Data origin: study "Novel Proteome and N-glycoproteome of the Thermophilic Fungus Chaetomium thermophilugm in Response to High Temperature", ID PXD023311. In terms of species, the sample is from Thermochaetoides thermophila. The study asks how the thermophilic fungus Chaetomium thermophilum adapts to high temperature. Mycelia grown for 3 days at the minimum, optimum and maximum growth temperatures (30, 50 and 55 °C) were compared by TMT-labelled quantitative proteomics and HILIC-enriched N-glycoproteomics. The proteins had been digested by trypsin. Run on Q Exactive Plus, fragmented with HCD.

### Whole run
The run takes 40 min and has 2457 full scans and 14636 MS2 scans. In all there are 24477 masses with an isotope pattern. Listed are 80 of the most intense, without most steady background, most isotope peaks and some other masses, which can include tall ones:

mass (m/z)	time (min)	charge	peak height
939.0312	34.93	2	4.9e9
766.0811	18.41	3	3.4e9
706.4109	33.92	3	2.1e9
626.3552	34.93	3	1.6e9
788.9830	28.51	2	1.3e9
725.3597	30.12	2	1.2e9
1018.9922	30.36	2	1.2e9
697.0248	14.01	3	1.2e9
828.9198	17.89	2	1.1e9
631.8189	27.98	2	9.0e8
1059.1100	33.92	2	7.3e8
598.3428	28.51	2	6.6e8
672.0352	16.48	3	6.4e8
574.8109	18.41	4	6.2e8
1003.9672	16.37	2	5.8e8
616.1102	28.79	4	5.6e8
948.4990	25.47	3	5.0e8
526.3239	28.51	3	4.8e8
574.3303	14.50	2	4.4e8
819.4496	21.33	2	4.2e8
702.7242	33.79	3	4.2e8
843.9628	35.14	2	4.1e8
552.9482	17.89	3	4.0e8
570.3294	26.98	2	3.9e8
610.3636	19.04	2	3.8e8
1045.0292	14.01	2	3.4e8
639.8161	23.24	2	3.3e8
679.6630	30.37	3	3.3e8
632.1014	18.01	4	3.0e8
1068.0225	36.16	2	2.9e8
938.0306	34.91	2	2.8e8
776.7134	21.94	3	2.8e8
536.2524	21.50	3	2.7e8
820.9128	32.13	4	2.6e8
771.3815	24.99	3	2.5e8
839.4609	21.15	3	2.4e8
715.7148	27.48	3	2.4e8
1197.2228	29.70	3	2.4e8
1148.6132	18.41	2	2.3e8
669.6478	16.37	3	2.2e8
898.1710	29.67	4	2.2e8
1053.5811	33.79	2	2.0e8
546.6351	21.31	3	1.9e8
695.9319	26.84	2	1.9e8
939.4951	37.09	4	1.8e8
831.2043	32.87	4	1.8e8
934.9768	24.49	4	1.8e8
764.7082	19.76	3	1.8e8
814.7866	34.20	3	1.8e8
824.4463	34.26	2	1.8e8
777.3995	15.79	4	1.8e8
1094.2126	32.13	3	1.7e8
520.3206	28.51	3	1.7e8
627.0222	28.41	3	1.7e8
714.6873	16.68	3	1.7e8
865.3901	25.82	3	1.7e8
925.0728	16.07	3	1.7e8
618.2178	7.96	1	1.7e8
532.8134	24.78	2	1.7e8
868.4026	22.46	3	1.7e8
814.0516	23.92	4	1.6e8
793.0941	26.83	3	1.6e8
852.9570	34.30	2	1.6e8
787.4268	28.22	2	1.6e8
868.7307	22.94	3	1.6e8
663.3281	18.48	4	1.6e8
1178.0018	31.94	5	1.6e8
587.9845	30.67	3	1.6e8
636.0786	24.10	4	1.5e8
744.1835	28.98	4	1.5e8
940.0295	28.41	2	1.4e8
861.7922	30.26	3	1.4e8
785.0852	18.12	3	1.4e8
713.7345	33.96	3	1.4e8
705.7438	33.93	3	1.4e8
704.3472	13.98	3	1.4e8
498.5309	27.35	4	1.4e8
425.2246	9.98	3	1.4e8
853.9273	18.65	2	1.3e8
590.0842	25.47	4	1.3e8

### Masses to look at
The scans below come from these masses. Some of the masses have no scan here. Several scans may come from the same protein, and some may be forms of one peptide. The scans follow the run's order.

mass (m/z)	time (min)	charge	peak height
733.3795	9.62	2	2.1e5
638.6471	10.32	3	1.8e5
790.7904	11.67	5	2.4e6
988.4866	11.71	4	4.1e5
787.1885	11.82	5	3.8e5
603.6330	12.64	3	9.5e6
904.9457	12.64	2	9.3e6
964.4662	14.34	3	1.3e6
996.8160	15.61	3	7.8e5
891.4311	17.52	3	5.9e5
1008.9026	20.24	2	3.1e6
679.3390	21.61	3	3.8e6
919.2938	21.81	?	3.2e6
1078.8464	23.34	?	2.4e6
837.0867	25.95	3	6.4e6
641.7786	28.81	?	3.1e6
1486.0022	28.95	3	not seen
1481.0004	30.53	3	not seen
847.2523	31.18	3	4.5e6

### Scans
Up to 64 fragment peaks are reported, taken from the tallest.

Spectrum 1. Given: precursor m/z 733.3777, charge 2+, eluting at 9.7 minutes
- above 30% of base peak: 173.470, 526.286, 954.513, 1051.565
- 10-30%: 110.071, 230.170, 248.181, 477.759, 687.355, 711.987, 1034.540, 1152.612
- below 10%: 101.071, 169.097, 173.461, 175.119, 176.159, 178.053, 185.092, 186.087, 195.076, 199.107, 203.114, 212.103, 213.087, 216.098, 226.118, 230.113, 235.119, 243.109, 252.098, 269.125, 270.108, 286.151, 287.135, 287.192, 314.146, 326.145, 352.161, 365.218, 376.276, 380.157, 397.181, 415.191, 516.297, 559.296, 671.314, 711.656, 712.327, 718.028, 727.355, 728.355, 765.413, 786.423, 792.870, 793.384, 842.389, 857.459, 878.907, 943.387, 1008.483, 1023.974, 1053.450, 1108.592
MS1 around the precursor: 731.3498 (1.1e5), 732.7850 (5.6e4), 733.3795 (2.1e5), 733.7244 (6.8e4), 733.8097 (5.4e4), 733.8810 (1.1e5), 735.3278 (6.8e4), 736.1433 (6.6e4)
Assignments:
a2+: 101.071
internal-PA: 169.097
y1+: 175.119
b3+: 186.087
internal-TP: 199.107
internal-QT-H2O: 212.103
internal-QT: 230.113
internal-GGQ: 243.109
internal-GQT-H2O: 269.125
y2-NH3+: 286.151
internal-GQT: 287.135
b4+: 314.146
internal-PPAV: 365.218
b5-H2O+: 397.181
b5+: 415.191
y8++: 477.759
y9++: 526.286
y4+: 559.296
y5+: 687.355
y6+: 786.423
y7+: 857.459
y8+: 954.513
y9-NH3+: 1034.540
y9+: 1051.565
y10+: 1152.612
ID: AGGQTPPAVQQQQR (very strong, 99%)

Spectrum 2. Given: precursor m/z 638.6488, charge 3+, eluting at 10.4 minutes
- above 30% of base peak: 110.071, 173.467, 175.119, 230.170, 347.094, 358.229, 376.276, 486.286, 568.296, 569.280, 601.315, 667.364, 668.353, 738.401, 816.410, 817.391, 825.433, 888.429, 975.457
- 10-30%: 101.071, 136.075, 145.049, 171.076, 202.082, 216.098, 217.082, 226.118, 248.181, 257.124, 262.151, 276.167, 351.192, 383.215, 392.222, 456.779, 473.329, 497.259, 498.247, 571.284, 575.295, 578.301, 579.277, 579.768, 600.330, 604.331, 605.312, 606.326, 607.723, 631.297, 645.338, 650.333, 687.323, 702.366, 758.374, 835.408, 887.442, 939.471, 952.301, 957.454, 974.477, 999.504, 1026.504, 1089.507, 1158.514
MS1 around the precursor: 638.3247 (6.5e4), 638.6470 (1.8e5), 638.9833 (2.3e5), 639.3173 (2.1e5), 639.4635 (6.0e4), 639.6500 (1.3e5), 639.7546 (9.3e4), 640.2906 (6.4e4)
Assignments:
Imm-Q: 101.071
Imm-H: 110.071
y1+: 175.119
internal-SN: 202.082
internal-N[+0.9840]T: 217.082
whole tag: 230.170
internal-ANA: 257.124
b1+: 358.229
y3+: 383.215
b2+: 486.286
y4+: 497.259
y5+: 568.296
b3+: 601.315
y6-NH3+: 650.333
y6+: 667.364
b4+: 702.366
y7+: 738.401
b5+: 817.391
y8+: 825.433
b6+: 888.429
y9+: 939.471
b7-H2O+: 957.454
b7+: 975.457
y10+: 1026.504
b8+: 1089.507
b9-H2O+: 1158.514
ID: [+229.1629]-QQN[+0.9840]TDASNSAVANAHR (strong, 95%)

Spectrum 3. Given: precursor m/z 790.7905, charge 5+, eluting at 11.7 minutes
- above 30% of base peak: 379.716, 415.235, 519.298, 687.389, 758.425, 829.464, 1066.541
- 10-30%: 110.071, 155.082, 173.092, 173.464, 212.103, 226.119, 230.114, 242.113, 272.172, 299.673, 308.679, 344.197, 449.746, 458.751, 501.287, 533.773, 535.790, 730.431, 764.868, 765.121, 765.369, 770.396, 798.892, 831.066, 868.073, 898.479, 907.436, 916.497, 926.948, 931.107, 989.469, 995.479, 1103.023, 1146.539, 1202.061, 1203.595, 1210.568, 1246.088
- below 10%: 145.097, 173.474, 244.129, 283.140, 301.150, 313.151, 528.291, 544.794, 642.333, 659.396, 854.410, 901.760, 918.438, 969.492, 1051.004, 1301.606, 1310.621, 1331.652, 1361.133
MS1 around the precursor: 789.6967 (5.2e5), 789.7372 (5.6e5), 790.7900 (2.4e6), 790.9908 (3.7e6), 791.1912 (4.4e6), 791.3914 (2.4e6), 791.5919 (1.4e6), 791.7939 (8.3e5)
Assignments:
Imm-H: 110.071
internal-AT-CO: 145.097
internal-AT-H2O: 155.082
internal-AT: 173.092
internal-TQ-H2O: 212.103
internal-QP: 226.119
internal-TQ: 230.114
internal-ATA: 244.129
y2+: 272.172
internal-ATQ-H2O: 283.140
internal-ATQ: 301.150
b3-H2O+: 501.287
b3+: 519.298
y4+: 528.291
y9++: 533.773
y5+: 642.333
a5+: 659.396
b5+: 687.389
a6+: 730.431
b6+: 758.425
y6+: 770.396
y13++: 798.892
b7+: 829.464
y14-NH3++: 854.410
b8-H2O+: 898.479
y23+++: 907.436
b8+: 916.497
y15-NH3++: 918.438
y15++: 926.948
y24+++: 931.107
y8+: 969.492
y16++: 995.479
y17-NH3++: 1051.004
y9+: 1066.541
y18++: 1103.023
y19++: 1146.539
y20-NH3++: 1202.061
y10+: 1203.595
y20++: 1210.568
y11+: 1331.652
ID: [+229.1629]-TSTPAAASATAATQAQSSQHQQHQQHPAQQNQQPR (very strong, 99%)

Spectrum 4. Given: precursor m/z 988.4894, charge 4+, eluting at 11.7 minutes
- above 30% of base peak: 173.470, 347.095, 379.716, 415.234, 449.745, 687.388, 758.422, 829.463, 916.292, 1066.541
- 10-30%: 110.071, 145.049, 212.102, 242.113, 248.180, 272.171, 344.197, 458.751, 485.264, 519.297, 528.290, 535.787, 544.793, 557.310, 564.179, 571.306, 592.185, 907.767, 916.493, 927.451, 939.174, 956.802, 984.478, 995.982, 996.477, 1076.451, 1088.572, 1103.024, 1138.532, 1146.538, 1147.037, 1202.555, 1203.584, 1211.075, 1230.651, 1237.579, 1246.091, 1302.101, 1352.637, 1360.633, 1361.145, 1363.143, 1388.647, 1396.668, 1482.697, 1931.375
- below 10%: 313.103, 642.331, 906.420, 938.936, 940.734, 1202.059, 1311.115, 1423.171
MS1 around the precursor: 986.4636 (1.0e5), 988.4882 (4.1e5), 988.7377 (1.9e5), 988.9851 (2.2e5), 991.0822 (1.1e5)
Assignments:
Imm-H: 110.071
y2+: 272.171
b3+: 519.297
y4+: 528.290
y5+: 642.331
b5+: 687.388
b6+: 758.422
b7+: 829.463
b8+: 916.493
y9+: 1066.541
b10+: 1088.572
y18++: 1103.024
y19++: 1146.538
y19++ 13C: 1147.037
y20-NH3++: 1202.059
y20-NH3++ 13C: 1202.555
y10+: 1203.584
b12+: 1230.651
y23++: 1360.633
y23++ 13C: 1361.145
y25-NH3++: 1423.171
b27-NH3++: 1482.697
ID: [+229.1629]-TSTPAAASATAATQAQSSQHQQHQQHPAQQNQQPR via the M+1 peak (moderate, 80%); alternatively other (very weak, 20%)

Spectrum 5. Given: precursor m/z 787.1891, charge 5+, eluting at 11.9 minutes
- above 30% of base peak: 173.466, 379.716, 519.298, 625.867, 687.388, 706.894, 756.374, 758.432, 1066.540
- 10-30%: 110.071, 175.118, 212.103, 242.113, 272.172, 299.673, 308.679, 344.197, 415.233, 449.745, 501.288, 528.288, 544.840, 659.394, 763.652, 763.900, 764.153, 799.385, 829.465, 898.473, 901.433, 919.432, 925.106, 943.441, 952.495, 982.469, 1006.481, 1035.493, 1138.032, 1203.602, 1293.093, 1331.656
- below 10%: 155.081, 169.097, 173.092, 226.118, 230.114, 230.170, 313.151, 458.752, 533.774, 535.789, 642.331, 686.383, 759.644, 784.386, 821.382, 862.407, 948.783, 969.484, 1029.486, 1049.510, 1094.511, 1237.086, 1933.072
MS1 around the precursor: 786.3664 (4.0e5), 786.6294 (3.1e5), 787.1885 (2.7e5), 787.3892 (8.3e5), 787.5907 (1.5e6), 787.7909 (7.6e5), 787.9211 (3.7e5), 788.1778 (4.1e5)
Compared with scan 3, the neutral mass is about 18.01 Da lighter. Recurring here: scan 3's y2+, y4+, y5+, y8+, y9+, y9++, y10+ and y11+. Shifted by that mass: scan 3's b8+ to 898.473.
Assignments:
Imm-H: 110.071
internal-AT-H2O: 155.081
internal-PA: 169.097
internal-AT: 173.092
y1+: 175.118
internal-AAS[-18.0106]: 212.103
internal-QP: 226.118
internal-TQ: 230.114
whole tag: 230.170
internal-S[-18.0106]AT: 242.113
y2+: 272.172
internal-AS[-18.0106]AT: 313.151
b3-H2O+: 501.288
b3+: 519.298
y4+: 528.288
y9++: 533.774
y5+: 642.331
a5+: 659.394
b5+: 687.388
b6+: 758.432
b7+: 829.465
b8+: 898.473
y8+: 969.484
y9-NH3+: 1049.510
y9+: 1066.540
y18-NH3++: 1094.511
y19-NH3++: 1138.032
y10+: 1203.602
y11+: 1331.656
ID: [+229.1629]-TSTPAAAS[-18.0106]ATAATQAQSSQHQQHQQHPAQQNQQPR (moderate, 65%); alternatively [+229.1629]-TSTPAAASATAATQAQS[-18.0106]SQHQQHQQHPAQQNQQPR (very weak, 5%); alternatively [+229.1629]-TSTPAAASATAATQAQSS[-18.0106]QHQQHQQHPAQQNQQPR (very weak, 5%); alternatively other (very weak, 25%)
The site of the modification is ambiguous.

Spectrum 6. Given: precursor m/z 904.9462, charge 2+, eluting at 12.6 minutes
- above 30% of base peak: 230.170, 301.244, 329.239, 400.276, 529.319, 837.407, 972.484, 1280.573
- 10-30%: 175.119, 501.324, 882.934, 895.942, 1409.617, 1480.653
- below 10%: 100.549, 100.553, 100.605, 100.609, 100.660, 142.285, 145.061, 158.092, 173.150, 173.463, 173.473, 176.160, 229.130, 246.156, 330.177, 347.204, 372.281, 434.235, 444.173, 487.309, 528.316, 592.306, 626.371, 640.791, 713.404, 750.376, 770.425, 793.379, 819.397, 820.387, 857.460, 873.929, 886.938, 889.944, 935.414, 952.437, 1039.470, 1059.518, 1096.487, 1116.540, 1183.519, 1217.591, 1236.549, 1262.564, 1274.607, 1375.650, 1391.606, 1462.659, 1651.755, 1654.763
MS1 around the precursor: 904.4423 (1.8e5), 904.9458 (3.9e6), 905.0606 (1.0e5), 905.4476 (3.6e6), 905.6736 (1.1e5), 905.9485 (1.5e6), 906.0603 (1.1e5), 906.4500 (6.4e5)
Assignments:
internal-SG: 145.061
y1-NH3+: 158.092
y1+: 175.119
y2-NH3+: 229.130
whole tag: 230.170
y2+: 246.156
a1+: 301.244
b1+: 329.239
y3-NH3+: 330.177
y3+: 347.204
a2+: 372.281
b2+: 400.276
y4+: 434.235
internal-PSGSD: 444.173
a3+: 501.324
b3+: 529.319
y6+: 592.306
b4+: 626.371
y14++: 640.791
b5+: 713.404
y8+: 750.376
b6+: 770.425
y9-H2O+: 819.397
y9-NH3+: 820.387
y9+: 837.407
b7+: 857.460
prec-H2O++: 895.942
y10-NH3+: 935.414
y10+: 952.437
b8+: 972.484
y11+: 1039.470
b9+: 1059.518
y12+: 1096.487
b10+: 1116.540
y13+: 1183.519
b11+: 1217.591
y14-H2O+: 1262.564
b12+: 1274.607
y14+: 1280.573
b13+: 1375.650
y15-H2O+: 1391.606
y15+: 1409.617
y16+: 1480.653
ID: [+229.1629]-VAEPSGSDSGTGTSTAR (very strong, 99%)

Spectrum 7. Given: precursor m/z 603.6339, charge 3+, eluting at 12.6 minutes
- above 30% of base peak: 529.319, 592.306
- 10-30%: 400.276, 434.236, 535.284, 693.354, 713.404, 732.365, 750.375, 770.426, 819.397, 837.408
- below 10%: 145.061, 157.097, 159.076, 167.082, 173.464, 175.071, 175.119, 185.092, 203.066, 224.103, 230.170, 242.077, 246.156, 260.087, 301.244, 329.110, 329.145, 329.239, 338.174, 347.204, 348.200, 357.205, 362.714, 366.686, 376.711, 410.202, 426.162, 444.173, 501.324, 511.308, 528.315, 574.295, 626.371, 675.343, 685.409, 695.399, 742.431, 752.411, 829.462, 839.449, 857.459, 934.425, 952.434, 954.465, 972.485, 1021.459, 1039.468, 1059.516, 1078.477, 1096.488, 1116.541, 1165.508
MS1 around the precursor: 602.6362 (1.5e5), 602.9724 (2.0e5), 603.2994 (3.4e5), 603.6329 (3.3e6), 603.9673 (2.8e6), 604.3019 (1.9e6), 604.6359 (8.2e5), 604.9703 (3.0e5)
Same neutral mass as scan 6, at another charge and at about the same time. Recurring here: that scan's y3+, y4+, y6+, y8+, y9+, y10+, y11+ and y12+.
Assignments:
internal-SG: 145.061
internal-PS-CO: 157.097
internal-GT: 159.076
internal-PS-H2O: 167.082
internal-SD-CO: 175.071
y1+: 175.119
internal-PS: 185.092
internal-SD: 203.066
whole tag: 230.170
internal-GSD-H2O: 242.077
y2+: 246.156
internal-GSD: 260.087
a1+: 301.244
internal-PSGS: 329.145
b1+: 329.239
y7-H2O++: 338.174
y3+: 347.204
y8-H2O++: 366.686
b2+: 400.276
y9-H2O++: 410.202
y4+: 434.236
internal-PSGSD: 444.173
a3+: 501.324
b3-H2O+: 511.308
b3+: 529.319
y5+: 535.284
y6-H2O+: 574.295
y6+: 592.306
b4+: 626.371
y7-H2O+: 675.343
a5+: 685.409
y7+: 693.354
b5-H2O+: 695.399
b5+: 713.404
y8-H2O+: 732.365
a6+: 742.431
y8+: 750.375
b6-H2O+: 752.411
b6+: 770.426
y9-H2O+: 819.397
a7+: 829.462
y9+: 837.408
b7-H2O+: 839.449
b7+: 857.459
y10-H2O+: 934.425
y10+: 952.434
b8-H2O+: 954.465
b8+: 972.485
y11-H2O+: 1021.459
y11+: 1039.468
b9+: 1059.516
y12-H2O+: 1078.477
y12+: 1096.488
b10+: 1116.541
y13-H2O+: 1165.508
ID: [+229.1629]-VAEPSGSDSGTGTSTAR (very strong, 99%)

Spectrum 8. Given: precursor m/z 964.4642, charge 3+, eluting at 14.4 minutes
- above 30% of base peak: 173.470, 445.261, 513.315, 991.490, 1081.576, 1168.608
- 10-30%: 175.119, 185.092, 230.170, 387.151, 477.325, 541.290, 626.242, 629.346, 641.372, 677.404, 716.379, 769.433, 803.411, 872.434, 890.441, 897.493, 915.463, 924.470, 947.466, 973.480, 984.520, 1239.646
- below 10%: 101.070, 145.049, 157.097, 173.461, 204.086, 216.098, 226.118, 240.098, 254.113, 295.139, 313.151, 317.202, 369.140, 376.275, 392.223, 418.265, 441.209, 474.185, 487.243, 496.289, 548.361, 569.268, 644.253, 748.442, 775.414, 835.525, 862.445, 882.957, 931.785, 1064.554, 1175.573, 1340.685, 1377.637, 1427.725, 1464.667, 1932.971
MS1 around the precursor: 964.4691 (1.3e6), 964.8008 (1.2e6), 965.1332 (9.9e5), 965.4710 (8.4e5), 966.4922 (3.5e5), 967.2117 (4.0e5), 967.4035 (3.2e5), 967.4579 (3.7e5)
Assignments:
Imm-Q: 101.070
internal-PS-CO: 157.097
y1+: 175.119
internal-PS: 185.092
internal-SQ: 216.098
internal-QP: 226.118
whole tag: 230.170
internal-QPS-H2O: 295.139
internal-QPS: 313.151
b1+: 317.202
internal-PSSD: 387.151
internal-PSQQ: 441.209
b2+: 445.261
internal-PSSDS: 474.185
y4-NH3+: 496.289
y4+: 513.315
y9++: 541.290
internal-PSQQQ: 569.268
b4+: 629.346
y5+: 641.372
b5+: 716.379
y6+: 769.433
a6+: 775.414
b6+: 803.411
a7+: 862.445
b7-H2O+: 872.434
b7+: 890.441
y7+: 897.493
b8-H2O+: 973.480
y8+: 984.520
b8+: 991.490
y9-NH3+: 1064.554
y9+: 1081.576
y10+: 1168.608
b10+: 1175.573
y11+: 1239.646
y12+: 1340.685
b12+: 1377.637
y13+: 1427.725
b13+: 1464.667
ID: [+229.1629]-SQPSSSSTPSSDSSTASPSQQQPQIR (very strong, 99%)

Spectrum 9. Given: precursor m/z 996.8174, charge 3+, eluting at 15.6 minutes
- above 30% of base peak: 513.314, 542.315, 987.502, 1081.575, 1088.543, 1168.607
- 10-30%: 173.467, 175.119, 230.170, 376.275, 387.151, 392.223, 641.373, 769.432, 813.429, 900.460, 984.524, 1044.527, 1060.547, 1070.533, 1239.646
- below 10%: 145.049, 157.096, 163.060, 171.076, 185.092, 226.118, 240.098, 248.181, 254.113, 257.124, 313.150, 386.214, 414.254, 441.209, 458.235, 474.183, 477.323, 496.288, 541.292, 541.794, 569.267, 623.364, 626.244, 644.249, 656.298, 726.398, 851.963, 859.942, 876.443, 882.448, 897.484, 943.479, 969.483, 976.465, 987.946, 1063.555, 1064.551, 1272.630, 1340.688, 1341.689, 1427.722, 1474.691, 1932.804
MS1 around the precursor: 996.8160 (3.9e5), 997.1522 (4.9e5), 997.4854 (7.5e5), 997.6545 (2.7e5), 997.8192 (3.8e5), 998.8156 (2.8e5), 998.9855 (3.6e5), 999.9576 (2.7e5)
Compared with scan 8, the neutral mass is about 97.06 Da heavier. Shared peaks include that scan's y7+, y8+, y9+, y9++, y10+, y11+, y12+ and y13+. Moved by the same mass: scan 8's b1+ to 414.254 (b2+ here), b2+ to 542.315 (b3+ here), b4+ to 726.398 (b5+ here), b5+ to 813.429 (b6+ here), b6+ to 900.460 (b7+ here).
Assignments:
internal-PS-CO: 157.096
y1+: 175.119
internal-PS: 185.092
internal-QP: 226.118
whole tag: 230.170
internal-QQ: 257.124
internal-SQP: 313.150
internal-PSSD: 387.151
b2+: 414.254
internal-PSQQ: 441.209
internal-PSSDS: 474.183
y4-NH3+: 496.288
y4+: 513.314
y9++: 541.292
y9++ 13C: 541.794
b3+: 542.315
internal-PSQQQ: 569.267
y5+: 641.373
b5+: 726.398
y6+: 769.432
b6+: 813.429
b7-H2O+: 882.448
y7+: 897.484
b7+: 900.460
b8-H2O+: 969.483
y8+: 984.524
b8+: 987.502
a9+: 1060.547
y9-H2O+: 1063.555
y9-NH3+: 1064.551
b9-H2O+: 1070.533
y9+: 1081.575
b9+: 1088.543
y10+: 1168.607
y11+: 1239.646
b11+: 1272.630
y12+: 1340.688
y12+ 13C: 1341.689
y13+: 1427.722
b13+: 1474.691
ID: [+229.1629]-PSQPSSSSTPSSDSSTASPSQQQPQIR (very strong, 99%)

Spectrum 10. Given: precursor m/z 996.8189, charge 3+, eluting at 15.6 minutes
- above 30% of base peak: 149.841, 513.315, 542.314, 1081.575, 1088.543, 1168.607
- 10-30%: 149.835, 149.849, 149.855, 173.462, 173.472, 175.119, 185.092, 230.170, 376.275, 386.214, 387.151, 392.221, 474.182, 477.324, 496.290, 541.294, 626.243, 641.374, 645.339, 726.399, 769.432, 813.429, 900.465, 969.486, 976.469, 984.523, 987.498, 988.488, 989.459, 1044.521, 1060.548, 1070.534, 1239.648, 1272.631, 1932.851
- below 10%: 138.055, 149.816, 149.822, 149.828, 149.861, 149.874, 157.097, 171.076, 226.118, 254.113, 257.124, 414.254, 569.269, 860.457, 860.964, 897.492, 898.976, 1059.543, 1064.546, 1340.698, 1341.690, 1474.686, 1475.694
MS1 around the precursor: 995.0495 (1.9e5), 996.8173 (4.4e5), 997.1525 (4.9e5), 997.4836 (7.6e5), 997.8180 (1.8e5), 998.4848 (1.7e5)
Same precursor as scan 9 and at about the same time. The peaks in common include that scan's y6+, y7+, y8+, y9+, y9++, y10+, y11+ and y12+.
Assignments:
internal-PS-CO: 157.097
y1+: 175.119
internal-PS: 185.092
internal-QP: 226.118
whole tag: 230.170
internal-QQ: 257.124
internal-PSSD: 387.151
b2+: 414.254
internal-PSSDS: 474.182
y4-NH3+: 496.290
y4+: 513.315
y9++: 541.294
b3+: 542.314
internal-PSQQQ: 569.269
y5+: 641.374
b5+: 726.399
y6+: 769.432
b6+: 813.429
y7+: 897.492
b7+: 900.465
b8-H2O+: 969.486
y8+: 984.523
b8+: 987.498
a9+: 1060.548
y9-NH3+: 1064.546
b9-H2O+: 1070.534
y9+: 1081.575
b9+: 1088.543
y10+: 1168.607
y11+: 1239.648
b11+: 1272.631
y12+: 1340.698
y12+ 13C: 1341.690
b13+: 1474.686
b13+ 13C: 1475.694
ID: [+229.1629]-PSQPSSSSTPSSDSSTASPSQQQPQIR (very strong, 99%)

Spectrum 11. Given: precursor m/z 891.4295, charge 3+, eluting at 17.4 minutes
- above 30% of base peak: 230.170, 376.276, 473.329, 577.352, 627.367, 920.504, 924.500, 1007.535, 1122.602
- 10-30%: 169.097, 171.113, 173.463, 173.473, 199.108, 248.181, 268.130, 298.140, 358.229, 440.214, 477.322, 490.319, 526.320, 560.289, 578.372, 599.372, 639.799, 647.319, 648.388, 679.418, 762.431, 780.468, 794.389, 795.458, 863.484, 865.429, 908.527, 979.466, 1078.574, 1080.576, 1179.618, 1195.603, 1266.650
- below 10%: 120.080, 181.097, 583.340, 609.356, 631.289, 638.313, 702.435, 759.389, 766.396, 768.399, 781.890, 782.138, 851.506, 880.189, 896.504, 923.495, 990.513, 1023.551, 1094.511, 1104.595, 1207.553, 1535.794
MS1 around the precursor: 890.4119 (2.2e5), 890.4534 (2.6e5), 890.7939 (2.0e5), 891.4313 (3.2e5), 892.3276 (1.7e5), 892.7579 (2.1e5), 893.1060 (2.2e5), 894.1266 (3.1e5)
Assignments:
Imm-F: 120.080
whole tag: 230.170
y1+: 376.276
y2+: 477.322
b3+: 560.289
y3+: 578.372
b4+: 647.319
y4+: 679.418
a5+: 766.396
y5+: 780.468
b5+: 794.389
y6+: 851.506
b6+: 865.429
y7+: 908.527
b7+: 979.466
y8+: 1023.551
y9+: 1080.576
y10+: 1195.603
b9+: 1207.553
y11+: 1266.650
ID: [+229.1629]-SNESFANNNAQAN[+0.9840]GN[+0.9840]GATTTTK[+229.1629] (very strong, 99%)

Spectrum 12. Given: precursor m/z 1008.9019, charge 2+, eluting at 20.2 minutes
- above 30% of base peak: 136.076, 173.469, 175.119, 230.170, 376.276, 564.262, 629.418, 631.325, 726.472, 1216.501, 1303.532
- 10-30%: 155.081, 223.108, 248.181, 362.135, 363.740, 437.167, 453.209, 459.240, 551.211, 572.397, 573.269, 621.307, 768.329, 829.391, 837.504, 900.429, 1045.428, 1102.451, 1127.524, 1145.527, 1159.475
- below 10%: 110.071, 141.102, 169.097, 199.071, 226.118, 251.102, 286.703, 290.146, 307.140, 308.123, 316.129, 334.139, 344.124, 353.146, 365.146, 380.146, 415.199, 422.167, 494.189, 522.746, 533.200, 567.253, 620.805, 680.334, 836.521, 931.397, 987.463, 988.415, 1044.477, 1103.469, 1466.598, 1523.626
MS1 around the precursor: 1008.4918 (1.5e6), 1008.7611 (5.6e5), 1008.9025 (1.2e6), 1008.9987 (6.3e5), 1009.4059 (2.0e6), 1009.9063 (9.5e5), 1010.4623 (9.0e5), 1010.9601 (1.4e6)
Assignments:
Imm-Y: 136.076
y1+: 175.119
b2-H2O+: 199.071
y2+: 290.146
internal-SYG: 308.123
b3-H2O+: 362.135
internal-YSN: 365.146
b3+: 380.146
internal-GYSN: 422.167
b4+: 437.167
y3+: 453.209
b5+: 494.189
b6-H2O+: 533.200
b6+: 551.211
y4+: 567.253
y6+: 768.329
y7+: 931.397
y8+: 988.415
y9+: 1045.428
y10+: 1102.451
y11+: 1159.475
y12+: 1216.501
y13+: 1303.532
y14+: 1466.598
y15+: 1523.626
ID: [+42.0106]-SSYGGGYSGGGGGYSNNYDR (very strong, 99%)

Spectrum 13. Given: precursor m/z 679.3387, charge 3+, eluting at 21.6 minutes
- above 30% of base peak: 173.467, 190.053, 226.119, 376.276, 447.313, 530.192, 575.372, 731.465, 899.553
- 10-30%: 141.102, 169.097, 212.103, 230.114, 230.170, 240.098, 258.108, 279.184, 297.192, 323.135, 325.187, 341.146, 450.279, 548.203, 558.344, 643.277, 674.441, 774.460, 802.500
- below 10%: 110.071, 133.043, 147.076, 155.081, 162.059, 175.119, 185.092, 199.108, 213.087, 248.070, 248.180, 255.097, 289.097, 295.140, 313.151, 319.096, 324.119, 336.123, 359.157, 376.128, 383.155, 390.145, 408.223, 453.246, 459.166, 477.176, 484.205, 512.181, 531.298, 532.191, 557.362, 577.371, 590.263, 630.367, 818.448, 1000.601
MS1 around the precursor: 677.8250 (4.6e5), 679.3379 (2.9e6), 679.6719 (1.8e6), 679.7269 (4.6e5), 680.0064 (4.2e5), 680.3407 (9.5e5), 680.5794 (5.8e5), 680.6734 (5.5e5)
Assignments:
Imm-C(cam): 133.043
internal-PA-CO: 141.102
a1+: 162.059
internal-PA: 169.097
b1+: 190.053
internal-TP: 199.108
internal-QT-H2O: 212.103
internal-PAG: 226.119
internal-QT: 230.114
whole tag: 230.170
internal-EQ-H2O: 240.098
internal-SC[+57.0215]: 248.070
b2-CH4SO+: 255.097
internal-EQ: 258.108
internal-C[+57.0215]Q: 289.097
b2+: 319.096
internal-PAGV: 325.187
internal-EQT-H2O: 341.146
internal-EQT: 359.157
internal-SC[+57.0215]Q: 376.128
y1+: 376.276
b3-CH4SO+: 383.155
internal-C[+57.0215]QT: 390.145
y2+: 447.313
y7++: 450.279
internal-PAGVQ: 453.246
internal-SC[+57.0215]QT: 477.176
b4-CH4SO+: 484.205
b4-H2O+: 530.192
b4+: 548.203
y3-H2O+: 557.362
y3-NH3+: 558.344
y3+: 575.372
b5-H2O+: 643.277
y4+: 674.441
y5+: 731.465
y6+: 802.500
y7+: 899.553
y8+: 1000.601
ID: [+42.0106]-M[+15.9949]EQTLSC[+57.0215]QTPAGVQAK[+229.1629] (very strong, 99%)

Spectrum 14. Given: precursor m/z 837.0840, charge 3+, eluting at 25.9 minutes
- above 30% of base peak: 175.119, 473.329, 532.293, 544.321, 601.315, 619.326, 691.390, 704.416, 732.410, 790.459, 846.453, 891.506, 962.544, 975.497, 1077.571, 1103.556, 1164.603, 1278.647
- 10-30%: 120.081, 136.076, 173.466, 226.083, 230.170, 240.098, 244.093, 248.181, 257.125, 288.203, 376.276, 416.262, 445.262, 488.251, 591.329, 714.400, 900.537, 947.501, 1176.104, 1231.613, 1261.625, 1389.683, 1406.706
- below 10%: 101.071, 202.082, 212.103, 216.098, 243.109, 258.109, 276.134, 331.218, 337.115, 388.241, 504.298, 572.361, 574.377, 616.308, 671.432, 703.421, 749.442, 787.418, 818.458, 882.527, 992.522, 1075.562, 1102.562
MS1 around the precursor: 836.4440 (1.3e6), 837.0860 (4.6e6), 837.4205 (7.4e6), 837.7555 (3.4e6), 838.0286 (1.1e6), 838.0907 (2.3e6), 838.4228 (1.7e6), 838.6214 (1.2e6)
Assignments:
Imm-Q: 101.071
Imm-F: 120.081
y1+: 175.119
internal-NS: 202.082
internal-NE-CO: 216.098
internal-NE-H2O: 226.083
whole tag: 230.170
internal-EQ-H2O: 240.098
internal-QN: 243.109
internal-NE: 244.093
internal-QQ: 257.125
internal-EQ: 258.109
internal-FQ: 276.134
y2+: 288.203
b1+: 331.218
b2+: 388.241
y3+: 416.262
b3+: 445.262
a4+: 504.298
b4+: 532.293
y4+: 544.321
a5+: 591.329
b5-H2O+: 601.315
b5+: 619.326
y5+: 691.390
a6+: 704.416
b6-H2O+: 714.400
b6+: 732.410
y6+: 790.459
a7+: 818.458
b7+: 846.453
y7+: 891.506
a8+: 947.501
y8+: 962.544
b8+: 975.497
a9+: 1075.562
y9+: 1077.571
b9+: 1103.556
y10+: 1164.603
b10+: 1231.613
y11-NH3+: 1261.625
y11+: 1278.647
y12-NH3+: 1389.683
y12+: 1406.706
ID: [+229.1629]-TGGSSLNEQQNSDATVFQQIR (strong, 90%)

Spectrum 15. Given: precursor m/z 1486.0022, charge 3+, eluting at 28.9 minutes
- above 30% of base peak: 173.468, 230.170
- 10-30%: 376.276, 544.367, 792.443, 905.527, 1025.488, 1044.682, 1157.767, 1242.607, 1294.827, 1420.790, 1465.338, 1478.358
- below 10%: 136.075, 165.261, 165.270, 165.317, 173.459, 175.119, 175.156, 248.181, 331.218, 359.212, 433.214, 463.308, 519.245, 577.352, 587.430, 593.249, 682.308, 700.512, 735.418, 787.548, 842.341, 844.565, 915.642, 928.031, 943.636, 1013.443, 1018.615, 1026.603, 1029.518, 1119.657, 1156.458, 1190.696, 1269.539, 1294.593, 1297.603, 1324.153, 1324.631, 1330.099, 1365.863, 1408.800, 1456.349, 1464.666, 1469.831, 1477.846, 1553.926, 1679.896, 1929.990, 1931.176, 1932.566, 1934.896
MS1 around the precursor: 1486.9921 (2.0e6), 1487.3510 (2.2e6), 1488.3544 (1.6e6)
Assignments:
Imm-Y: 136.075
y1+: 175.119
whole tag: 230.170
a1+: 331.218
b1+: 359.212
y5+: 433.214
b2+: 519.245
y6+: 593.249
b3+: 682.308
b4+: 842.341
y10+: 1025.488
b7+: 1156.458
b8+: 1269.539
y13+: 1294.593
prec-CH4SO+++: 1464.666
ID: [+229.1629]-EC[+57.0215]YC[+57.0215]ANEISSGQAVPEK[+229.1629]EC[+57.0215]AM[+15.9949]LC[+57.0215]PGDATLFC[+57.0215]GGGSR (strong, 90%)

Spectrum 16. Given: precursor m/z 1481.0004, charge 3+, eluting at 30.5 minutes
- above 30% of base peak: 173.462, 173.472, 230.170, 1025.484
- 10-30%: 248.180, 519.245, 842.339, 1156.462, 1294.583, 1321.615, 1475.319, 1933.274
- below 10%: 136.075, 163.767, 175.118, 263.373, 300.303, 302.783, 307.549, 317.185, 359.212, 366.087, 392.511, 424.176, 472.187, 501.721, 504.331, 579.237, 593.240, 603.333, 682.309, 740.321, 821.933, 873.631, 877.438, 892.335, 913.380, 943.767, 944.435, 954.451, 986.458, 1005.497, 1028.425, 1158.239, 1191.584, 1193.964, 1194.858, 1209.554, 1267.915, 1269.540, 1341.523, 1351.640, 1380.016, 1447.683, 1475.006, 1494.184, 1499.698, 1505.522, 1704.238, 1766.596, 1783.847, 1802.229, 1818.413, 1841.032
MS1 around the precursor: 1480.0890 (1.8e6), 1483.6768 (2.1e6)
Assignments:
Imm-Y: 136.075
y1+: 175.118
whole tag: 230.170
b1+: 359.212
b2+: 519.245
y6+: 593.240
b3+: 682.309
y7+: 740.321
b4+: 842.339
b5+: 913.380
y9+: 954.451
y10+: 1025.484
b7+: 1156.462
b17++: 1191.584
b8+: 1269.540
y13+: 1294.583
y22++: 1321.615
prec-NH3+++: 1475.006
ID: [+229.1629]-EC[+57.0215]YC[+57.0215]ANEISSGQAVPEK[+229.1629]EC[+57.0215]AMLC[+57.0215]PGDATLFC[+57.0215]GGGSR via the M+1 peak (moderate, 70%); alternatively [+229.1629]-EC[+57.0215]YC[+57.0215]ANEISSGQ[+0.9840]AVPEK[+229.1629]EC[+57.0215]AMLC[+57.0215]PGDATLFC[+57.0215]GGGSR (very weak, 20%)
Either deamidation, or the instrument picked a heavier isotope.

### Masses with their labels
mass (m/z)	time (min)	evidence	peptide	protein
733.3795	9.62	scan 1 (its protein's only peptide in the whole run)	AGGQTPPAVQQQQR	Uncharacterized protein (G0S695) (rests on one peptide)
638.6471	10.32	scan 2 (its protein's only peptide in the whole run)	[+229.1629]-QQN[+0.9840]TDASNSAVANAHR	Chromatin modification-related protein (G0RYH9) (rests on one peptide)
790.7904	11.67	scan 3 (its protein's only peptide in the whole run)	[+229.1629]-TSTPAAASATAATQAQSSQHQQHQQHPAQQNQQPR	Putative GTPase-activating protein (G0SFI1) (rests on one peptide)
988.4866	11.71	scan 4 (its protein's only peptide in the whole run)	[+229.1629]-TSTPAAASATAATQAQSSQHQQHQQHPAQQNQQPR via the M+1 peak (uncertain)	Putative GTPase-activating protein (G0SFI1), if the peptide is right (rests on one peptide)
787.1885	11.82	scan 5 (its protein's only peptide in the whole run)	[+229.1629]-TSTPAAAS[-18.0106]ATAATQAQSSQHQQHQQHPAQQNQQPR (uncertain)	Putative GTPase-activating protein (G0SFI1), if the peptide is right (rests on one peptide)
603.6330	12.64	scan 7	[+229.1629]-VAEPSGSDSGTGTSTAR	Uncharacterized protein (G0SE46)
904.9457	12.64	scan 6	[+229.1629]-VAEPSGSDSGTGTSTAR	Uncharacterized protein (G0SE46)
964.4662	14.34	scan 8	[+229.1629]-SQPSSSSTPSSDSSTASPSQQQPQIR	Mitochondrial inner membrane protease ATP23 (G0S437)
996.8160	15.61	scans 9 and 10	[+229.1629]-PSQPSSSSTPSSDSSTASPSQQQPQIR	Mitochondrial inner membrane protease ATP23 (G0S437)
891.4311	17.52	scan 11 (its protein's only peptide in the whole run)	[+229.1629]-SNESFANNNAQAN[+0.9840]GN[+0.9840]GATTTTK[+229.1629]	Myb/SANT-like domain-containing protein (G0SG39) (rests on one peptide)
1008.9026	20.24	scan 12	[+42.0106]-SSYGGGYSGGGGGYSNNYDR	DBP2
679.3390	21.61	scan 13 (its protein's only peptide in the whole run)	[+42.0106]-M[+15.9949]EQTLSC[+57.0215]QTPAGVQAK[+229.1629]	Cholesterol oxidase (G0S7F7) (rests on one peptide)
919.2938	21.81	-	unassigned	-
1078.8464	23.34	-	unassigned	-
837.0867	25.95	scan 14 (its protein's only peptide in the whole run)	[+229.1629]-TGGSSLNEQQNSDATVFQQIR	Uncharacterized protein (G0S1Z9) (rests on one peptide)
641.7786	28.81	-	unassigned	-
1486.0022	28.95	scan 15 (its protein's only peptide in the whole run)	[+229.1629]-EC[+57.0215]YC[+57.0215]ANEISSGQAVPEK[+229.1629]EC[+57.0215]AM[+15.9949]LC[+57.0215]PGDATLFC[+57.0215]GGGSR	WSC domain-containing protein (G0S8T1) (rests on one peptide)
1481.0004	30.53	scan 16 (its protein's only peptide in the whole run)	[+229.1629]-EC[+57.0215]YC[+57.0215]ANEISSGQAVPEK[+229.1629]EC[+57.0215]AMLC[+57.0215]PGDATLFC[+57.0215]GGGSR via the M+1 peak (uncertain)	WSC domain-containing protein (G0S8T1) (rests on one peptide)
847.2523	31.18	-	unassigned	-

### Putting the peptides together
- Scans 8, 9 and 10: 2 peptides of Mitochondrial inner membrane protease ATP23 (CTHT_0022430, G0S437, Chaetomium thermophilum). These scans cover residues 3-29 of its 266 residues.